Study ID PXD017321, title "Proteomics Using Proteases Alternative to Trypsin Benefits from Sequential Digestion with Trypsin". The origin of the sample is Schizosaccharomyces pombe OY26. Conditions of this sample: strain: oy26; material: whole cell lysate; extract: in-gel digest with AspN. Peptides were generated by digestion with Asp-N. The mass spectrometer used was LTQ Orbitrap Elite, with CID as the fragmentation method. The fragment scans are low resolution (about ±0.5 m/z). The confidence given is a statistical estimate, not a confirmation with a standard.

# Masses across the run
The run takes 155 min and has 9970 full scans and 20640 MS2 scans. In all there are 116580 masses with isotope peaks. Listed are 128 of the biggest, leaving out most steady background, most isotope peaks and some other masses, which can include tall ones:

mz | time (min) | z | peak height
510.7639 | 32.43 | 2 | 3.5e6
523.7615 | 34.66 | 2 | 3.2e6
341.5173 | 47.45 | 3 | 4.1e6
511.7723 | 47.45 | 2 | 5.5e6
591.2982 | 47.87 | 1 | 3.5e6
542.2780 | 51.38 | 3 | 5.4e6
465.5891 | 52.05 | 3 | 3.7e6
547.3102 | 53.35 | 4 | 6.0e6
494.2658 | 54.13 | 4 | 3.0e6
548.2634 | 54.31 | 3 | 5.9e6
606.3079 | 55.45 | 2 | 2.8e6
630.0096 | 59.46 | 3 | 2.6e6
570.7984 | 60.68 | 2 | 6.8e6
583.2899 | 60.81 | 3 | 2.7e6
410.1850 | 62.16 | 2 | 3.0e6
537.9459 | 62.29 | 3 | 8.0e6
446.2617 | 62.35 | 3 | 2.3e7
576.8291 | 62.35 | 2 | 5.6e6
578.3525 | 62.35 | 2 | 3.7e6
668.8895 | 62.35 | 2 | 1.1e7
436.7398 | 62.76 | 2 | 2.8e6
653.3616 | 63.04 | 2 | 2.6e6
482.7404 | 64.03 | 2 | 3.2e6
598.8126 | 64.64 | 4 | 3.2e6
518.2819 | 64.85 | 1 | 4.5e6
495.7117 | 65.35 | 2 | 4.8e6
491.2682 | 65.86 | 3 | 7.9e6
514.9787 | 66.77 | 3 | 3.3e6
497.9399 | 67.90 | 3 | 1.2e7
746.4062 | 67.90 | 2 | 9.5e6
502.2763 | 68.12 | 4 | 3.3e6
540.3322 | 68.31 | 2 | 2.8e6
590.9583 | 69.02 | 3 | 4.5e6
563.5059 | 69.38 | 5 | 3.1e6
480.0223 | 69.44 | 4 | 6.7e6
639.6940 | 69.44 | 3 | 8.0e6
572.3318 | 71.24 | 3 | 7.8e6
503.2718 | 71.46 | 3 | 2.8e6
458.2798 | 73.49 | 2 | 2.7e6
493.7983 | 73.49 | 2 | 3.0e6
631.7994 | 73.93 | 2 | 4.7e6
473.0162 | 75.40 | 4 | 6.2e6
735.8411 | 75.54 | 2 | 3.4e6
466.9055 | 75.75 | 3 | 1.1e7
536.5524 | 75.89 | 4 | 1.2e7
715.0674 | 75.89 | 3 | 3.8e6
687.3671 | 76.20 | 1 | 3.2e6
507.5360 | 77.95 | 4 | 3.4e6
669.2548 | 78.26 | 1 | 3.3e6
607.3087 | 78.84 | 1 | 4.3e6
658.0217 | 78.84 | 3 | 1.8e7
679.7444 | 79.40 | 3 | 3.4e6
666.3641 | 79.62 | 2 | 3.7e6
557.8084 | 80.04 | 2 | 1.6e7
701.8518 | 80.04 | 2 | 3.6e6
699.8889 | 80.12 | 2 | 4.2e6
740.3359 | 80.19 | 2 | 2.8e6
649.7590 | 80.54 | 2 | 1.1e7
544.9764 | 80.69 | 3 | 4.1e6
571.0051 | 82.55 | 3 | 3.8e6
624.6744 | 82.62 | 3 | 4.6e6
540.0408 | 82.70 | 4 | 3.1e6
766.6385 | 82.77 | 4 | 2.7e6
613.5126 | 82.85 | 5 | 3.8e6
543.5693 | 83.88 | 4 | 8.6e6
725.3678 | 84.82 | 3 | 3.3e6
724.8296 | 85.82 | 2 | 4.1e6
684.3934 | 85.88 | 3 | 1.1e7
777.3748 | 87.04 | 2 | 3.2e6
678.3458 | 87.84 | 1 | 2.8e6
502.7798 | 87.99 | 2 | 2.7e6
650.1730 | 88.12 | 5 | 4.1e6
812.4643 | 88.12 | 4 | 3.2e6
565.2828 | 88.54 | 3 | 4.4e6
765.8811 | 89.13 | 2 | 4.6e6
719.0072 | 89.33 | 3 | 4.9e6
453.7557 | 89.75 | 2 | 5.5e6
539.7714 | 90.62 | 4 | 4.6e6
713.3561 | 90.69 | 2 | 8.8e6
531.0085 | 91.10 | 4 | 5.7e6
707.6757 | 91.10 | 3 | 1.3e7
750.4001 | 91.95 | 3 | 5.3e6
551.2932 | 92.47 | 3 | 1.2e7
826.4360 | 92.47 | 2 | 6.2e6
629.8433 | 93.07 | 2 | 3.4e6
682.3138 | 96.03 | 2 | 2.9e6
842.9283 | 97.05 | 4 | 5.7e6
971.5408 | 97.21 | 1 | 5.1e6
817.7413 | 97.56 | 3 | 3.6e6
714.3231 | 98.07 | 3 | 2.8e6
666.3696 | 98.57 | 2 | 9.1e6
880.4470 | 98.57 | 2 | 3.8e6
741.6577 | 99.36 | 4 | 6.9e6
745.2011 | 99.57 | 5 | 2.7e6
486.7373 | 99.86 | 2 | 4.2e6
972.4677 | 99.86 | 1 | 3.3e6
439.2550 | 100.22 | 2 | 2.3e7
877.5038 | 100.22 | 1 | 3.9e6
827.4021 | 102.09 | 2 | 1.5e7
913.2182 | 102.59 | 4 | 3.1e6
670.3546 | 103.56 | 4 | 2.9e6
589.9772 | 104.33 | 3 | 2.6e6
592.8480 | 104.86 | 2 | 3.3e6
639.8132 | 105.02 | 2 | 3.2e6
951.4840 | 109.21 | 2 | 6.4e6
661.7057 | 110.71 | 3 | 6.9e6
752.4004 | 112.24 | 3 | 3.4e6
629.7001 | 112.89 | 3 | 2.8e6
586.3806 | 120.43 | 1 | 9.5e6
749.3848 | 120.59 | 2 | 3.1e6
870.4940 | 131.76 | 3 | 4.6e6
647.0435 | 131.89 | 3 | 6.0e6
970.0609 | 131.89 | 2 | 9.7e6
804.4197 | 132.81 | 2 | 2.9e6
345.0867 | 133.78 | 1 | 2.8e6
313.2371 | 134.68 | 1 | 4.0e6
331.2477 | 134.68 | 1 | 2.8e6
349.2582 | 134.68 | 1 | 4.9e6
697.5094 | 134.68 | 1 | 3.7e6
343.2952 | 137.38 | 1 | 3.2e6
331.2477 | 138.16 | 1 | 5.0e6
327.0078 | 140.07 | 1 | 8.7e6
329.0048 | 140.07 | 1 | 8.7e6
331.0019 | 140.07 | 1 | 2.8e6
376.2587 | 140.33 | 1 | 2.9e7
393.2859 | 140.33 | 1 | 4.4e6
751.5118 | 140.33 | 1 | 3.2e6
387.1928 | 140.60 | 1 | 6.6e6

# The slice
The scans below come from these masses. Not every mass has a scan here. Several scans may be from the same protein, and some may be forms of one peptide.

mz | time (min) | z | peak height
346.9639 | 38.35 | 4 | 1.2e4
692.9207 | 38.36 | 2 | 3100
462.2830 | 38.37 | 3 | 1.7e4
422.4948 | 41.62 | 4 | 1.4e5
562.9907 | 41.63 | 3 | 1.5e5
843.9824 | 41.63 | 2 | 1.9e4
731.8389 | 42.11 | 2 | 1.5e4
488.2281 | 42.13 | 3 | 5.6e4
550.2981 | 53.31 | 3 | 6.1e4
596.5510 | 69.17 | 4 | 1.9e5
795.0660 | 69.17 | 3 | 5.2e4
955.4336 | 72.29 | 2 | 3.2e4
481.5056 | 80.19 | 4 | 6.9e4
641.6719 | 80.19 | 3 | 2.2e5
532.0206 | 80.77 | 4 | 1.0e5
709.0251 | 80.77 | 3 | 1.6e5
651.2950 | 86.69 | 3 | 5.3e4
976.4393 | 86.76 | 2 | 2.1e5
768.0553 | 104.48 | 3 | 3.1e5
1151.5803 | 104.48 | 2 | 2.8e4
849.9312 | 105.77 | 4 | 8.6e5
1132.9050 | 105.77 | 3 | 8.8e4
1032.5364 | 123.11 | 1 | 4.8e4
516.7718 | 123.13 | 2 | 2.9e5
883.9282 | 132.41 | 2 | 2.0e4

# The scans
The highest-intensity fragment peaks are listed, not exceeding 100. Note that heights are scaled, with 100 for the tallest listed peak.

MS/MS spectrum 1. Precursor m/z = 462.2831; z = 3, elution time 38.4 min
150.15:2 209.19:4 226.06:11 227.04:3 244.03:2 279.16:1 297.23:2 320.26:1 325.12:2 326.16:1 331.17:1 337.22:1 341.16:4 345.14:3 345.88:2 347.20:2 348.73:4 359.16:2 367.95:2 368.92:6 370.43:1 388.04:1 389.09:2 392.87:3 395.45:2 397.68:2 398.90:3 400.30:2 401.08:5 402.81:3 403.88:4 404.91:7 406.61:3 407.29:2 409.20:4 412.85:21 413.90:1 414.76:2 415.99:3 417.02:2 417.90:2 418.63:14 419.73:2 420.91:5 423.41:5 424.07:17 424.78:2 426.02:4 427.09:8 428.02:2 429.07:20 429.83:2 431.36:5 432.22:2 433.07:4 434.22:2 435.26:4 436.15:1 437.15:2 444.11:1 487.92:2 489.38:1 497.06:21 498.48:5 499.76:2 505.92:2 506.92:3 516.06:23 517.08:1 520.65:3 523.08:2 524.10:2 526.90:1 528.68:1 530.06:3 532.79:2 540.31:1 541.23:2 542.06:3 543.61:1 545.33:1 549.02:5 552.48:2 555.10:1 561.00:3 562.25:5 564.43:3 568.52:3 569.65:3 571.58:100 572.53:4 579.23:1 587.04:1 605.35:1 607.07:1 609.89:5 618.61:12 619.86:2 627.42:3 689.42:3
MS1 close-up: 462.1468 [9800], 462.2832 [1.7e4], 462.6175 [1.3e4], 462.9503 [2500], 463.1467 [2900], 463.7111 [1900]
Interpreted peaks: {"y11++": 571.58, "b8++ or b12+++": 412.85, "y12+++": 424.07, "b12++": 618.61, "b2-H2O+": 226.06, "b3+": 341.16, "y6+": 689.42, "y1+": 150.15}
Possible sequences:
* DKPAGVKKKIAVM (confident)

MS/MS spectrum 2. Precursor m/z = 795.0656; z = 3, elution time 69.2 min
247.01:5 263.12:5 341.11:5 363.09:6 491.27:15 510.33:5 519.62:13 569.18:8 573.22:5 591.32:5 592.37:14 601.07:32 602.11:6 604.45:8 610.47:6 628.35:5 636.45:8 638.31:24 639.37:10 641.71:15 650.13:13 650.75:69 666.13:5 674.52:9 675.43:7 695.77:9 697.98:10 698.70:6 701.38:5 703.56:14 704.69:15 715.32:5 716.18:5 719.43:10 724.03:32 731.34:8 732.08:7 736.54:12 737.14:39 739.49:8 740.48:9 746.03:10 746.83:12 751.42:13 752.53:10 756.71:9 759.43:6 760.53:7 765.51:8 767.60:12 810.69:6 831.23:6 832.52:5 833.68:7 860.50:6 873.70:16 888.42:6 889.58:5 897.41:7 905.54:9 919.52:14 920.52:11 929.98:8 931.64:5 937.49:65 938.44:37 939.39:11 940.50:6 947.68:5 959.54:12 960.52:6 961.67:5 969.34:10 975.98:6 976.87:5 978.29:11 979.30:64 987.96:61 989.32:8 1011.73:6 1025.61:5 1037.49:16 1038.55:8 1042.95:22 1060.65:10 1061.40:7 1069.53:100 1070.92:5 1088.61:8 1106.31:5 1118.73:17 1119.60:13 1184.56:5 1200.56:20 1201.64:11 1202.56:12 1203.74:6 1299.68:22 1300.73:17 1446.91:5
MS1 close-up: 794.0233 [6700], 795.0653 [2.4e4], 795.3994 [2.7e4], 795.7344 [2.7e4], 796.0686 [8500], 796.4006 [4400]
Interpreted peaks: {"b18++": 1069.53, "b8+": 937.49, "b17++": 987.96, "b8+ isotope": 938.44, "y12++": 724.03, "y5+": 638.31, "y17++": 1042.95, "b19++": 1118.73, "b15++": 873.70, "y4-H2O+": 491.27, "b8-H2O+": 919.52, "b12++": 703.56, "b13++": 767.60, "y8+ or y16++": 978.29, "b6+": 719.43, "y9-H2O+": 1088.61, "y12+": 1446.91, "b6-H2O+": 701.38, "y2+": 247.01, "b5+": 591.32, "b5-H2O+": 573.22}
Possible sequences:
* DAIKYQAFPNEKKPDEVYVE (confident)

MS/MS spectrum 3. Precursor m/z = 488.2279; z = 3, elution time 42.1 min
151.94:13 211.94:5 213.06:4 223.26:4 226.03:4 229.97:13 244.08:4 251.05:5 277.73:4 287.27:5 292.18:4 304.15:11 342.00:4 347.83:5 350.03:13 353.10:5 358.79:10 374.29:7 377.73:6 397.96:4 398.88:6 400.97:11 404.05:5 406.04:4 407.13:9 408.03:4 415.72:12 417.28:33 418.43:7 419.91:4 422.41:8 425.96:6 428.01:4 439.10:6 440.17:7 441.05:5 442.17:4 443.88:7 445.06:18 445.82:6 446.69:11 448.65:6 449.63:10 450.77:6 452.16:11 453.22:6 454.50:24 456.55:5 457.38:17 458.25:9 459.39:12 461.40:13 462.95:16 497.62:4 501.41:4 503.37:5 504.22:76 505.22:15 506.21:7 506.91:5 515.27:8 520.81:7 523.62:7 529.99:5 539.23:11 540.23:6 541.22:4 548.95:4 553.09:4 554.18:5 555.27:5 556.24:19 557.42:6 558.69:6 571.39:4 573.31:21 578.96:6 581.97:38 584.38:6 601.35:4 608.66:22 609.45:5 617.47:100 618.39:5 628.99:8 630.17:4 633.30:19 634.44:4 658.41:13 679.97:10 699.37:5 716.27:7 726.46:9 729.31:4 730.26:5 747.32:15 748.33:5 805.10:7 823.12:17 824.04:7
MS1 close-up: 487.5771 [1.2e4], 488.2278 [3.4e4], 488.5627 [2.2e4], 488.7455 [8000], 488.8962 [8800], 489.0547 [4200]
Interpreted peaks: {"y10++": 617.47, "y4+": 504.22, "y9++": 581.97, "y3+": 417.28, "y7++": 454.50, "b5+": 556.24, "y5+": 633.30, "y4+ isotope": 505.22, "y6+": 747.32, "b11++": 658.41, "b2+": 229.97, "b7++": 415.72, "b5-NH3+": 539.23, "y2+": 304.15, "b6++": 358.79, "b6+": 716.27, "b4-NH3+": 440.17, "y3+ isotope": 418.43, "b5+ isotope": 557.42, "y6+ isotope": 748.33, "y5+ isotope": 634.44}
Possible sequences:
* DNARVC[Carbamidomethyl]NESLRE (confident)

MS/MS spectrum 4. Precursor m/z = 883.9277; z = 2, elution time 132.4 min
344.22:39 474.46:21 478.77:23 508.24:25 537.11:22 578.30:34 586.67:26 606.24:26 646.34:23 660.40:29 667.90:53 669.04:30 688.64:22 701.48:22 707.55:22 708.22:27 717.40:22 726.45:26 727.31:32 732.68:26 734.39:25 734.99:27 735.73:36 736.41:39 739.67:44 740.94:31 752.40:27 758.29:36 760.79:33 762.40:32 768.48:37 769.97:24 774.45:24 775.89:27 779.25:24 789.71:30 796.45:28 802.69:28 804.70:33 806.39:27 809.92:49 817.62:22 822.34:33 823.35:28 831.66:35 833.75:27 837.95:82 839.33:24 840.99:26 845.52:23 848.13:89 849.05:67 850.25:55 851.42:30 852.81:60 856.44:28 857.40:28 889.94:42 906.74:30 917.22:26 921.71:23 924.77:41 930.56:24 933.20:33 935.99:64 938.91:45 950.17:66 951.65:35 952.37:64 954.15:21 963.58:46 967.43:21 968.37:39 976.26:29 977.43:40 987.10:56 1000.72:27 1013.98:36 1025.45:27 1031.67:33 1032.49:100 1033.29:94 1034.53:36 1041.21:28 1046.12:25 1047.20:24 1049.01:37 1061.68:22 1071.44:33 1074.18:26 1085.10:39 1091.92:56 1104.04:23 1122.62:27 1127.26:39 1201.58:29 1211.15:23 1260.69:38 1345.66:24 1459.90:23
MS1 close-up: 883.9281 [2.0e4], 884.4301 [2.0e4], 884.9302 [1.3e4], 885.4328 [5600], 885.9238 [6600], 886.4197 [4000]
Interpreted peaks: {"y10+": 1032.49, "b3+": 344.22, "y12+": 1260.69, "b5+": 606.24, "b6-H2O+": 717.40}
Possible sequences:
* DEVYVEDPLGNLIGFS (probable)

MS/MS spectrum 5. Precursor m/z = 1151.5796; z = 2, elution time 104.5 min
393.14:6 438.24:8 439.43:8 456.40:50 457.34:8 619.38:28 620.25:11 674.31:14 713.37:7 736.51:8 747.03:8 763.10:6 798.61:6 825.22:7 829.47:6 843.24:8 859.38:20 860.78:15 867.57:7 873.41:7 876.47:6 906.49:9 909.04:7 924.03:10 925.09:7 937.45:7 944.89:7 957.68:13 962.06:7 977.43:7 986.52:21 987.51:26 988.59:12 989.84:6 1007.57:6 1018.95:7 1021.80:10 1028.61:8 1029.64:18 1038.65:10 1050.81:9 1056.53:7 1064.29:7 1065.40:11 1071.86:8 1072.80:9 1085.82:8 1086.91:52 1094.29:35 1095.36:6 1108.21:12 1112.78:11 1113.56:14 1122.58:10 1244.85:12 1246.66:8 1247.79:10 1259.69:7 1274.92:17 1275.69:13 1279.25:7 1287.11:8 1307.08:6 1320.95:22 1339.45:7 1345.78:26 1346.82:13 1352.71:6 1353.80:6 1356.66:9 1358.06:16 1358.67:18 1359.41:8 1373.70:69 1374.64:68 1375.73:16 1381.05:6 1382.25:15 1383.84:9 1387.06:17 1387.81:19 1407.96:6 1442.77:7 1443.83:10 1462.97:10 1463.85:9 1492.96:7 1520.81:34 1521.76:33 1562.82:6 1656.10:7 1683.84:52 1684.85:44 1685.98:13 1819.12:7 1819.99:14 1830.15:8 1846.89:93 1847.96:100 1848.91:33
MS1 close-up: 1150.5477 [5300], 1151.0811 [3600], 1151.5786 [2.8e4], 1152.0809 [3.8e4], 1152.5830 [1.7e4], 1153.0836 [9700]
Interpreted peaks: {"b15+ isotope": 1847.96, "b15+": 1846.89, "b12+": 1373.70, "b12+ isotope": 1374.64, "b14+": 1683.84, "y4+": 456.40, "b14+ isotope": 1684.85, "y18++": 1094.29, "b13+": 1520.81, "b13+ isotope": 1521.76, "y5+": 619.38, "b8+": 987.51, "y16++": 986.52, "b7+": 859.38, "b17++": 1029.64, "b5+": 674.31, "b8+ isotope": 988.59, "y5+ isotope": 620.25, "y12+": 1443.83, "b15++": 924.03, "y17++": 1050.81, "b12-NH3+": 1356.66, "a11+": 1246.66, "y4+ isotope": 457.34, "y8+": 1028.61, "y4-H2O+": 438.24, "b6-H2O+": 713.37, "b9-H2O+": 1056.53}
Possible sequences:
* DSEWRGQKSSLVFYYPNLL (confident)

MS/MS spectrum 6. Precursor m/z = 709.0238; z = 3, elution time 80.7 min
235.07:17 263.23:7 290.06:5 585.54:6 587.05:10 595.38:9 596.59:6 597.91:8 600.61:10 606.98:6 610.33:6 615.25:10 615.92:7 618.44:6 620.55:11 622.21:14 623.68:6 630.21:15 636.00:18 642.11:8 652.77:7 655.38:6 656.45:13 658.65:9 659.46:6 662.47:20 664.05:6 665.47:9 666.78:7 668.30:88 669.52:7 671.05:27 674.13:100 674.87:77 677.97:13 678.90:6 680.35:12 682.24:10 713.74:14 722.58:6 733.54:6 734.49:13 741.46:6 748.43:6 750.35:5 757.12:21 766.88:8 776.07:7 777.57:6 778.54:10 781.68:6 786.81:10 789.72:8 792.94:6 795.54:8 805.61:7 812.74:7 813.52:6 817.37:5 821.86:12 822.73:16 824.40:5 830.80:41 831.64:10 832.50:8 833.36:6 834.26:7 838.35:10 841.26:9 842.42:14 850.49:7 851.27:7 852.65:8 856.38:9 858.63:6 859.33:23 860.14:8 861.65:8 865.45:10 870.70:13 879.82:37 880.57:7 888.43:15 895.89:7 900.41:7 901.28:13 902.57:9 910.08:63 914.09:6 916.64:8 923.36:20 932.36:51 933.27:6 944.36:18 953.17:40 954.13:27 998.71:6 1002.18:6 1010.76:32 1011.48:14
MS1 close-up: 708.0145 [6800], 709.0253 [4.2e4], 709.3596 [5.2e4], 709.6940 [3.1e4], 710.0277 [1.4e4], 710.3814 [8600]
Interpreted peaks: {"b18+++": 674.13, "y17++": 932.36, "b14++": 830.80, "b17++": 953.17, "b18++": 1010.76, "b15++": 859.33, "b13++": 757.12, "a2+": 235.07, "b11++": 677.97, "b5+ or y7-H2O+": 682.24, "y15++": 786.81, "b6+": 795.54, "b2+": 263.23, "y14++": 722.58, "y3-H2O+": 290.06}
Possible sequences:
* DFYQKLGFKKVASFGTSDS (confident)

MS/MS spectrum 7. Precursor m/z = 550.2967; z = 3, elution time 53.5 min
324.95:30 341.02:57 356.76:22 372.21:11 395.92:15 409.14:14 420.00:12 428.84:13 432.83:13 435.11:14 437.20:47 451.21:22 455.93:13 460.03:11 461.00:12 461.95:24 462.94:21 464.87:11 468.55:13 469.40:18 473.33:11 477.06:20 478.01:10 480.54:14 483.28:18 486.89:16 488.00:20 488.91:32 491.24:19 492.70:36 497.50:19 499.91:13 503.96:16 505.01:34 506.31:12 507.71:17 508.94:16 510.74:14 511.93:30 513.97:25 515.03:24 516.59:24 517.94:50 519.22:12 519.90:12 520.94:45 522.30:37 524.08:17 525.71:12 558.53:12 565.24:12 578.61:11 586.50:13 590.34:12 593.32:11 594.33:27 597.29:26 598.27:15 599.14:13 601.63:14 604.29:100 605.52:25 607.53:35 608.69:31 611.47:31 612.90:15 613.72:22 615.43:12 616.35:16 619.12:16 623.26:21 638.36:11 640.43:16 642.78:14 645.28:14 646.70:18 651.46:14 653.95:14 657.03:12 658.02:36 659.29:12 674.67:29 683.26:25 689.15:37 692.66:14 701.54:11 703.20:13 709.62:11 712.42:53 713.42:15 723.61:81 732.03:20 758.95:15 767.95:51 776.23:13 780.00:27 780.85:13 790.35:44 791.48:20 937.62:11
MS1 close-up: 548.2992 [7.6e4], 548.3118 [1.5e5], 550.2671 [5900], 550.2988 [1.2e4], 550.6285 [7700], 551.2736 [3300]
Interpreted peaks: {"y6+": 712.42, "b9++": 517.94, "b7+": 790.35, "y10++": 611.47, "y12++": 732.03, "b7+ isotope": 791.48, "b8++ or b12+++": 469.40, "b7++": 395.92, "y6+ isotope": 713.42, "y5+": 615.43, "b8+": 937.62, "y3+": 372.21}
Possible sequences:
* DAIKYQAFPNEKKP (likely)

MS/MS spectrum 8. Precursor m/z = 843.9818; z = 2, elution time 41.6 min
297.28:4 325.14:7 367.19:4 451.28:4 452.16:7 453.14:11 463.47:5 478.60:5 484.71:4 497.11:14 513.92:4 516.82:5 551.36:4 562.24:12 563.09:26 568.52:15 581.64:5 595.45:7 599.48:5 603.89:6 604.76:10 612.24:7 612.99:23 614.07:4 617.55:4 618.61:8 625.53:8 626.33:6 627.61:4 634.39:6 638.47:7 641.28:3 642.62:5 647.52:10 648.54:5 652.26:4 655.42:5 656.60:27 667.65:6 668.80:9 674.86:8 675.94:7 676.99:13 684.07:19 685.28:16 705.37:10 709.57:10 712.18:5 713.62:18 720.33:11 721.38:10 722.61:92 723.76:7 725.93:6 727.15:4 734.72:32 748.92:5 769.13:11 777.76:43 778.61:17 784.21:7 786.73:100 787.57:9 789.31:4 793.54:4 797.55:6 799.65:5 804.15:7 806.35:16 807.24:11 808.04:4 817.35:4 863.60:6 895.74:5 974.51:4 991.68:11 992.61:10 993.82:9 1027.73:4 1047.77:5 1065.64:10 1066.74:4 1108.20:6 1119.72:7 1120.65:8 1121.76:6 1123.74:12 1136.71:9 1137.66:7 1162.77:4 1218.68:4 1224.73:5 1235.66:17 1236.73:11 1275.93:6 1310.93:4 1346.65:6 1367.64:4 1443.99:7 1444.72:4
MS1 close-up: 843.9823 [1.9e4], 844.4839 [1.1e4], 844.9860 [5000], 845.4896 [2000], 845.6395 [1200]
Compared with scan 1, this peptide measures about 302.12 Da heavier. Recurring here: that scan's b12++. Moved by the same mass, divided by the ion's charge: that scan's y6+ to 991.68 (y10+ here), y11++ to 722.61 (y15++ here).
Interpreted peaks: {"y16++": 786.73, "y15++": 722.61, "y16-H2O++ or b15++": 777.76, "b14++": 734.72, "b13++": 684.07, "y15-H2O++": 713.62, "b12+": 1235.66, "b6+": 568.52, "y10+": 991.68, "b12+ isotope": 1236.73, "b10+": 1065.64, "b11+": 1136.71, "b12++": 618.61, "y15+": 1443.99, "b11+ isotope": 1137.66, "y13+": 1275.93, "y9+": 863.60, "b10-H2O+": 1047.77, "b10+ isotope": 1066.74, "b5-H2O+": 451.28}
Possible sequences:
* DKPAGVKKKIAVMTSGG (confident)

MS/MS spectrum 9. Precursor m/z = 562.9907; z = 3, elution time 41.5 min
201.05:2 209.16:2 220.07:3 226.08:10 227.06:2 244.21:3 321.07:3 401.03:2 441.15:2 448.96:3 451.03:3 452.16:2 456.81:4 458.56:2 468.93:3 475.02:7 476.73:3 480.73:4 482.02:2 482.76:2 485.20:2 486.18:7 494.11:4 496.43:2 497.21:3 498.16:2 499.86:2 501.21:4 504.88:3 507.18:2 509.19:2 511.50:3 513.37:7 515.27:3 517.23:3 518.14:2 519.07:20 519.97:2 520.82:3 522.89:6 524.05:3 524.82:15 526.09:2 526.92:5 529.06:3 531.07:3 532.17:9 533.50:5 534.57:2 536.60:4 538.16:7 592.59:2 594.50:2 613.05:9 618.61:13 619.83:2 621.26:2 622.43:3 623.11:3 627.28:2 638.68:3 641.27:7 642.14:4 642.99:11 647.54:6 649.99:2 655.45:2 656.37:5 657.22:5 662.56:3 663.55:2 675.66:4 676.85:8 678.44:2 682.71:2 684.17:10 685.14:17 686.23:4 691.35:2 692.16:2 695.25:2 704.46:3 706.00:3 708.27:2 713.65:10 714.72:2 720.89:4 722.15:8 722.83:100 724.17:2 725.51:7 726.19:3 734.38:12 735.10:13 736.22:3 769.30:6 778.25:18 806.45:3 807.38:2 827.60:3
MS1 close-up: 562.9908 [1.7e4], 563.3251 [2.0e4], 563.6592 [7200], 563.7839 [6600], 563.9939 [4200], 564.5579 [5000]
Same neutral mass as scan 8, in a different charge state and at about the same time. The peaks in common include that scan's b12++, b13++, b14++ and y15++.
Interpreted peaks: {"y15++": 722.83, "b15++": 778.25, "b12++": 618.61, "b14++": 734.38, "b2-H2O+": 226.08, "y15-H2O++": 713.65, "b13++": 684.17, "y4+": 321.07, "y3+": 220.07, "b2+": 244.21}
Possible sequences:
* DKPAGVKKKIAVMTSGG (confident)

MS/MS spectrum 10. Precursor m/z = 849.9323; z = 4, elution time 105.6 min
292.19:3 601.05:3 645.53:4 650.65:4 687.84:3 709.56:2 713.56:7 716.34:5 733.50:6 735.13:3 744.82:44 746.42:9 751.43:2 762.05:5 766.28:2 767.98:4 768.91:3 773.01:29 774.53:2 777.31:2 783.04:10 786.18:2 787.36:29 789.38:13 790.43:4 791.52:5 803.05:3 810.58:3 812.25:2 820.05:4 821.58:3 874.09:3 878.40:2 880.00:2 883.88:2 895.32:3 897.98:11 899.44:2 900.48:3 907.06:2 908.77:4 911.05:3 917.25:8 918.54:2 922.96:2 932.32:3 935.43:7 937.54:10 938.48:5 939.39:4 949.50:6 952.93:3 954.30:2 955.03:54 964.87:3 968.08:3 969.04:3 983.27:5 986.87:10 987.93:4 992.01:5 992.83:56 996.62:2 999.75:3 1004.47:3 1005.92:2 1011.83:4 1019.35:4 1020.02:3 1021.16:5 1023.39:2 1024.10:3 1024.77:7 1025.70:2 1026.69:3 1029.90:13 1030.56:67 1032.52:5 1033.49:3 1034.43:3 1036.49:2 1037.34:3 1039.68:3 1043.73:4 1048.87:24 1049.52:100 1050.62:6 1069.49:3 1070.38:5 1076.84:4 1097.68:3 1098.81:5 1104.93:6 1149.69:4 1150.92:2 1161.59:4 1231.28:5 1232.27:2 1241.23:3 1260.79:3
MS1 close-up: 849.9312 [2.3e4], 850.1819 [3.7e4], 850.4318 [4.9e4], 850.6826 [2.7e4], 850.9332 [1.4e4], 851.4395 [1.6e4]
Interpreted peaks: {"b28+++": 1048.87, "b27+++": 1029.90, "b20+++": 789.38, "b8+": 937.54, "b19+++": 746.42, "y10+": 1032.52, "b8+ isotope": 938.48, "y11+": 1161.59, "y10+ isotope": 1033.49}
Possible sequences:
* DAIKYQAFPNEKKPDEVYVEDPLGNLIGFS (confident)

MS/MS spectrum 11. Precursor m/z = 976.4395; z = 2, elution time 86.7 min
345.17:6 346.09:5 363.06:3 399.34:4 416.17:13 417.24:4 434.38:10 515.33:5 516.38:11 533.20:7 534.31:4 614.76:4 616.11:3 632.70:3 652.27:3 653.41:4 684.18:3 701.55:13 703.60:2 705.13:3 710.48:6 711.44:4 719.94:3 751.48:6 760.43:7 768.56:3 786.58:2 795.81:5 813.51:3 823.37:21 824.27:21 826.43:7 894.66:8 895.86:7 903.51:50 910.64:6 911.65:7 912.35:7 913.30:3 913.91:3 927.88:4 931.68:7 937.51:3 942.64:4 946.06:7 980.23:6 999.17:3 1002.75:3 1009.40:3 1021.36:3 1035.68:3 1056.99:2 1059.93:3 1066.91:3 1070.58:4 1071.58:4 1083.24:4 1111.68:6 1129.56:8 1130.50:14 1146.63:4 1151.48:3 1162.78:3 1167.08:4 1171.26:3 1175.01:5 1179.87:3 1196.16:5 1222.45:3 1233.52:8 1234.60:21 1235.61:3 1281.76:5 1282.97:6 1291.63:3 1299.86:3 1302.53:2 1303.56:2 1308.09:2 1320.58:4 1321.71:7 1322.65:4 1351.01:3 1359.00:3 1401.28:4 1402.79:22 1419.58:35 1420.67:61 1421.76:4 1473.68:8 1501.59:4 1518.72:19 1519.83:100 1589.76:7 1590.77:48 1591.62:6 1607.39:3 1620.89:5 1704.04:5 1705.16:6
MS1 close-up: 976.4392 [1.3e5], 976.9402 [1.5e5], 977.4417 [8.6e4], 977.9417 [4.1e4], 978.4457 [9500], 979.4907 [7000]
Interpreted peaks: {"b13+": 1419.58, "b8+": 823.37, "b14+": 1518.72, "b13-H2O++ or y7-H2O+": 701.55, "y4-H2O+": 416.17, "b5+": 516.38, "y4+": 434.38, "y10+": 1129.56, "b11+": 1233.52, "y5+": 533.20, "b15+": 1589.76, "y3-H2O+": 345.17, "b9+": 910.64, "y5-H2O+": 515.33, "b10+": 1070.58, "b6+": 653.41, "b12+": 1320.58, "y3+": 363.06, "b12-H2O+": 1302.53}
Possible sequences:
* [Acetyl]-SGETVHGISC[Carbamidomethyl]YSVVANTE (confident)

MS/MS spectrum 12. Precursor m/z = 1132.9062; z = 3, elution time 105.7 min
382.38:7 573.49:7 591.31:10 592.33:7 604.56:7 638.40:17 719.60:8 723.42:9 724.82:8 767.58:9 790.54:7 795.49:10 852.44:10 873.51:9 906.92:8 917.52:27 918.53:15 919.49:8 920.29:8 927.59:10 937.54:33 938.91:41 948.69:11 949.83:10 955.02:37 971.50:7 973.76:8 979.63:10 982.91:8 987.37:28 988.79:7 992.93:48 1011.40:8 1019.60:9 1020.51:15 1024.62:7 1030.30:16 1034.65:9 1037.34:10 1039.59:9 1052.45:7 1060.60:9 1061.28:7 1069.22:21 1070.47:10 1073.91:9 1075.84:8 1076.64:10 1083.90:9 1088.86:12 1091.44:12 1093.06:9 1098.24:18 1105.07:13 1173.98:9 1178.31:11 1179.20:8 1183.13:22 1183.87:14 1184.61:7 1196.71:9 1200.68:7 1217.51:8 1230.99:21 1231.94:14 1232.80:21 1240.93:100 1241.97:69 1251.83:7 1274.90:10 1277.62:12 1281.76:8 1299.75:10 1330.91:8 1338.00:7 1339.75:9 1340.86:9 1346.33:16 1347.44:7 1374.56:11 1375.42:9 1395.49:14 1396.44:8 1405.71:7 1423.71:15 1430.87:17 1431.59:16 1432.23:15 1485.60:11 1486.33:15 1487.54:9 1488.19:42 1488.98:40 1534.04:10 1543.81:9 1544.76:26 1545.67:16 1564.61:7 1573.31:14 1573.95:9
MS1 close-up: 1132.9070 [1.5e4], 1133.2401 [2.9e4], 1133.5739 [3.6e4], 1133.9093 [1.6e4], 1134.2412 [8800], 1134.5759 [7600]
Relative to scan 2, this peptide measures about 1013.52 Da heavier. Recurring here: scan 2's b5+, b8+, b13++, b15++ and b18++. Shifted by that mass, divided by the ion's charge: that scan's y12++ to 1230.99 (y22++ here).
Interpreted peaks: {"b21++": 1240.93, "b26++": 1488.19, "b8+": 937.54, "y9+": 917.52, "b27++": 1544.76, "b20++": 1183.13, "b18++": 1069.22, "y22++": 1230.99, "b25++": 1431.59, "y13+": 1423.71, "y9+ isotope": 918.53, "b11+": 1277.62, "y26++": 1485.60, "b24++": 1374.56, "b5+": 591.31, "b13++": 767.58, "b15++": 873.51, "b9+": 1034.65, "y24++": 1339.75, "y24-H2O++": 1330.91, "b7+": 790.54}
Possible sequences:
* DAIKYQAFPNEKKPDEVYVEDPLGNLIGFS (confident)

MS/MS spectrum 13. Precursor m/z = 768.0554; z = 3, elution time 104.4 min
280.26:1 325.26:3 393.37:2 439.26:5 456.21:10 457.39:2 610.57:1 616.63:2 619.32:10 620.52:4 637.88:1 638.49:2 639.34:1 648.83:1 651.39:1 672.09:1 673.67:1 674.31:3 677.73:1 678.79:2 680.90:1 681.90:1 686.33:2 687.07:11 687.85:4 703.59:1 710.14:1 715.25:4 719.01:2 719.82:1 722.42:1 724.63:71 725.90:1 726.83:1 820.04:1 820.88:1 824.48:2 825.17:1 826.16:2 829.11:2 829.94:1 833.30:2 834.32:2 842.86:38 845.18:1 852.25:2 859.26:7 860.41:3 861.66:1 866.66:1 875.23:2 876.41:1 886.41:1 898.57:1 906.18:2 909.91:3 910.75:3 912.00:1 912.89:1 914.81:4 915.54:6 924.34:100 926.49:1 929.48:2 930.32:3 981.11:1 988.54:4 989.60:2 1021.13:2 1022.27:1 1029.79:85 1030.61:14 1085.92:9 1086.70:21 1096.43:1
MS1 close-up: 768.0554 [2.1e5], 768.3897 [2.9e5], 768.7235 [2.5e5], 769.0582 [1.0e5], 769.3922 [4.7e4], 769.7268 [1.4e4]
The same neutral mass as scan 5, in a different charge state and at about the same time. The peaks in common include scan 5's b5+, b7+, b15++, b17++, y4+ and y5+.
Interpreted peaks: {"b15++": 924.34, "b17++": 1029.79, "b18+++": 724.63, "b14++": 842.86, "b12++ or b17+++": 687.07, "y5+": 619.32, "y4+": 456.21, "b18++": 1085.92, "b7+": 859.26, "y4-NH3+": 439.26, "b5+": 674.31, "b7+ isotope": 860.41, "y4+ isotope": 457.39, "y7+": 929.48}
Possible sequences:
* DSEWRGQKSSLVFYYPNLL (probable)

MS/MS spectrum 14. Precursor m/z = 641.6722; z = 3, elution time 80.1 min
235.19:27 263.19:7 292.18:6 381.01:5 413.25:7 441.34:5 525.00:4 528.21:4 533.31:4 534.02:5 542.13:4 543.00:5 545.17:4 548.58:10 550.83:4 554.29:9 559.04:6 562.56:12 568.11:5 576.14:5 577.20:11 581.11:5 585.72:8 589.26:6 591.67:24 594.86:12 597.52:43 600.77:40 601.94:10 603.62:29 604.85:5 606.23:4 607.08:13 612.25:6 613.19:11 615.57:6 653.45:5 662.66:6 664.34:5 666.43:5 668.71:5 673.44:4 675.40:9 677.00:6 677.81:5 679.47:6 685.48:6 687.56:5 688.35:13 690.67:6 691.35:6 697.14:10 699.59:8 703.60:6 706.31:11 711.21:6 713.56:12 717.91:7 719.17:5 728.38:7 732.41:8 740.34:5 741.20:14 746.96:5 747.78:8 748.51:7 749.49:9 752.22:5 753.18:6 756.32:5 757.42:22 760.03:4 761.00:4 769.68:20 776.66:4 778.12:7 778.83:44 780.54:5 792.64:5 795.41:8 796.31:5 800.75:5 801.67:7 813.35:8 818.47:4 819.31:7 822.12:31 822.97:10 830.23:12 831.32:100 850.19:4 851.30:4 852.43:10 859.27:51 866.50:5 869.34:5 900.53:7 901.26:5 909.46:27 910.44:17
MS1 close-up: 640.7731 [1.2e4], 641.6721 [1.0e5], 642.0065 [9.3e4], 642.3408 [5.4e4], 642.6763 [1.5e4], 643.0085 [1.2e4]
Compared with scan 6, the neutral mass is about 202.05 Da lighter. Recurring here: scan 6's b2+, b6+ and b15++. Moved by the same mass, divided by the ion's charge: that scan's b18++ to 909.46 (b16++ here), y17++ to 831.32 (y15++ here).
Interpreted peaks: {"y15++": 831.32, "b15++": 859.27, "y16+++": 603.62, "a2+": 235.19, "b16++": 909.46, "b12++": 713.56, "b7+": 852.43, "y14++": 749.49, "b6+": 795.41, "b2+": 263.19}
Possible sequences:
* DFYQKLGFKKVASFGTS (confident)

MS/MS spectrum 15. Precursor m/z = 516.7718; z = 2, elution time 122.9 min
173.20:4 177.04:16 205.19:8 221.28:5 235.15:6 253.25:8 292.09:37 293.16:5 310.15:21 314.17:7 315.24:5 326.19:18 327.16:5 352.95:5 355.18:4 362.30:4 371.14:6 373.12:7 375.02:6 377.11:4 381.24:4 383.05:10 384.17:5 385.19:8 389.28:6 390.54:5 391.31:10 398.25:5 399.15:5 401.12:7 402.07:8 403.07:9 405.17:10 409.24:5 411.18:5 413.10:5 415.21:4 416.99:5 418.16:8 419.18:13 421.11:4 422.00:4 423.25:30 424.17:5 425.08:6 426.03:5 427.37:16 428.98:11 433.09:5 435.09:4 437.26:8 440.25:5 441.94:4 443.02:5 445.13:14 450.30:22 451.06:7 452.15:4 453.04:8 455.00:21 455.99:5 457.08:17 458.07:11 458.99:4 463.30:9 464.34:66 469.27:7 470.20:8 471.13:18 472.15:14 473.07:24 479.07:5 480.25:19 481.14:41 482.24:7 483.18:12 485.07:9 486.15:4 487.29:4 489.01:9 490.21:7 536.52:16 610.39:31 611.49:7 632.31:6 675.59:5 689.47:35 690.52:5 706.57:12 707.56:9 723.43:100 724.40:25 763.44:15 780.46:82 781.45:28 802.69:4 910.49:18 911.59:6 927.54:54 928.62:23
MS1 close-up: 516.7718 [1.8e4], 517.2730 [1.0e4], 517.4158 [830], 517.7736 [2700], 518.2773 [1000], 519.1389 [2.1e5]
Interpreted peaks: {"b7+": 723.43, "b8+": 780.46, "b9+": 927.54, "b6+": 610.39, "y4+": 423.25, "b8+ isotope": 781.45, "b7+ isotope": 724.40, "b9+ isotope": 928.62, "y3+": 310.15, "b5-NH3+": 480.25, "b3+": 326.19, "b9-NH3+": 910.49, "b8-NH3+": 763.44, "y2+": 253.25, "b6+ isotope": 611.49, "a5+": 469.27, "y2-H2O+": 235.15, "b9-NH3+ isotope": 911.59, "y4+ isotope": 424.17, "a4+": 355.18}
Possible sequences:
* DPLGNLIGFS (confident)

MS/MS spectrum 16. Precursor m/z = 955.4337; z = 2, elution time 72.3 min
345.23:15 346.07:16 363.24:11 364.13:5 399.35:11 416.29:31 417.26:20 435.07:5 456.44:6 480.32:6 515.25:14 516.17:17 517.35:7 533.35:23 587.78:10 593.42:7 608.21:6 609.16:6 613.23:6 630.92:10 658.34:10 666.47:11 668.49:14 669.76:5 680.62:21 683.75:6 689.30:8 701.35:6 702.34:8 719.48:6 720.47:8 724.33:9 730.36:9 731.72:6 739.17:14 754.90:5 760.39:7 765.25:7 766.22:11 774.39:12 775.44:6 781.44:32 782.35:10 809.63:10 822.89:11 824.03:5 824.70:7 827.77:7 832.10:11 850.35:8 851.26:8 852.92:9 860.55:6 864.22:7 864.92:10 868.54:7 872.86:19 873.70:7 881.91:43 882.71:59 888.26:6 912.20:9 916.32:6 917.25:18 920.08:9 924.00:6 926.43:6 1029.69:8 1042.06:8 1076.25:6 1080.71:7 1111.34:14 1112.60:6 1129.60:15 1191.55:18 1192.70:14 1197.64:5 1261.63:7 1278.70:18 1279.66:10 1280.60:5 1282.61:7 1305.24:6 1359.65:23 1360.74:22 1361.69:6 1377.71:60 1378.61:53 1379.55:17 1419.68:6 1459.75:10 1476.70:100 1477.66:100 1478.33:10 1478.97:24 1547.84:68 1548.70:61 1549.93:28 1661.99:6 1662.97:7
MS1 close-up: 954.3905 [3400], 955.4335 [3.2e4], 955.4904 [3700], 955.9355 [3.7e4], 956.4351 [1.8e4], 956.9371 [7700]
Compared with scan 11, the neutral mass is about 42.01 Da lighter. Recurring here: that scan's y3+, y5+ and y10+. Shifted by that mass: scan 11's b8+ to 781.44, b9+ to 868.54, b11+ to 1191.55, b12+ to 1278.70, b13+ to 1377.71.
Interpreted peaks: {"b14+": 1476.70, "b14+ isotope": 1477.66, "b15+": 1547.84, "b15+ isotope": 1548.70, "b13+": 1377.71, "y8+": 882.71, "b13+ isotope": 1378.61, "b17++": 881.91, "b8+": 781.44, "y4-H2O+": 416.29, "b13-H2O+": 1359.65, "y5+": 533.35, "b13-H2O+ isotope": 1360.74, "b11+": 1191.55, "b12+": 1278.70, "y10+": 1129.60, "y3-H2O+": 345.23, "b11+ isotope": 1192.70, "b14++": 739.17, "b7+": 668.49, "y3+": 363.24, "b12+ isotope": 1279.66, "b8+ isotope": 782.35, "y17++": 912.20, "y7-NH3+": 702.34, "b9+": 868.54, "b16+ isotope": 1662.97, "y12-NH3+": 1282.61, "b6-H2O+": 593.42, "b12-NH3+": 1261.63, "b5-H2O+": 456.44, "y10-NH3+": 1112.60, "b16+": 1661.99, "y7+": 719.48, "y7-H2O+": 701.35, "y13-NH3+": 1419.68}
Possible sequences:
* SGETVHGISC[Carbamidomethyl]YSVVANTE (confident)

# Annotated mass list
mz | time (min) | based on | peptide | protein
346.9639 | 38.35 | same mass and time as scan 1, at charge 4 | DKPAGVKKKIAVM | pfk1
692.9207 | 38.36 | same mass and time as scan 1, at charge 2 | DKPAGVKKKIAVM | pfk1
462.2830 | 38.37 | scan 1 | DKPAGVKKKIAVM | pfk1
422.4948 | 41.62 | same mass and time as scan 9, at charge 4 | DKPAGVKKKIAVMTSGG | pfk1
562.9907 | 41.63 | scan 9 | DKPAGVKKKIAVMTSGG | pfk1
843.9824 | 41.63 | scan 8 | DKPAGVKKKIAVMTSGG | pfk1
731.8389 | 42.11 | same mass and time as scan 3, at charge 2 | DNARVC[Carbamidomethyl]NESLRE | pfk1
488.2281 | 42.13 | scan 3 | DNARVC[Carbamidomethyl]NESLRE | pfk1
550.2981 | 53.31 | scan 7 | DAIKYQAFPNEKKP (uncertain) | pfk1, if the peptide is right
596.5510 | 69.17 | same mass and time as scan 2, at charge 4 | DAIKYQAFPNEKKPDEVYVE | pfk1
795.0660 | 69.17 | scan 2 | DAIKYQAFPNEKKPDEVYVE | pfk1
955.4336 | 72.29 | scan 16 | SGETVHGISC[Carbamidomethyl]YSVVANTE | pfk1
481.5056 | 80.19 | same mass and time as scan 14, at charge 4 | DFYQKLGFKKVASFGTS | pfk1
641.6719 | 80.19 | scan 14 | DFYQKLGFKKVASFGTS | pfk1
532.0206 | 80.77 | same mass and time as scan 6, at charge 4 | DFYQKLGFKKVASFGTSDS | pfk1
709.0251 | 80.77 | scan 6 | DFYQKLGFKKVASFGTSDS | pfk1
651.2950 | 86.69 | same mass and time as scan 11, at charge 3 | [Acetyl]-SGETVHGISC[Carbamidomethyl]YSVVANTE | pfk1
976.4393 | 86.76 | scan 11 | [Acetyl]-SGETVHGISC[Carbamidomethyl]YSVVANTE | pfk1
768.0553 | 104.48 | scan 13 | DSEWRGQKSSLVFYYPNLL | pfk1
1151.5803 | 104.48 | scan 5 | DSEWRGQKSSLVFYYPNLL | pfk1
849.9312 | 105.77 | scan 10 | DAIKYQAFPNEKKPDEVYVEDPLGNLIGFS | pfk1
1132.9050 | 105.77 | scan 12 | DAIKYQAFPNEKKPDEVYVEDPLGNLIGFS | pfk1
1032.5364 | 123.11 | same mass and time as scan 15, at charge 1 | DPLGNLIGFS | pfk1
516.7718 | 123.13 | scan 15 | DPLGNLIGFS | pfk1
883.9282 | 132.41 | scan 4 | DEVYVEDPLGNLIGFS | pfk1

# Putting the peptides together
- Scans 1, 2, 3, 4, 5, 6, 8, 9, 10, 11, 12, 13, 14, 15 and 16: 11 peptides of ATP-dependent 6-phosphofructokinase (pfk1, O42938). These scans cover residues 2-19, 27-57, 90-108, 117-146 and 188-204 of its 942 residues. Scan 7 may belong here too.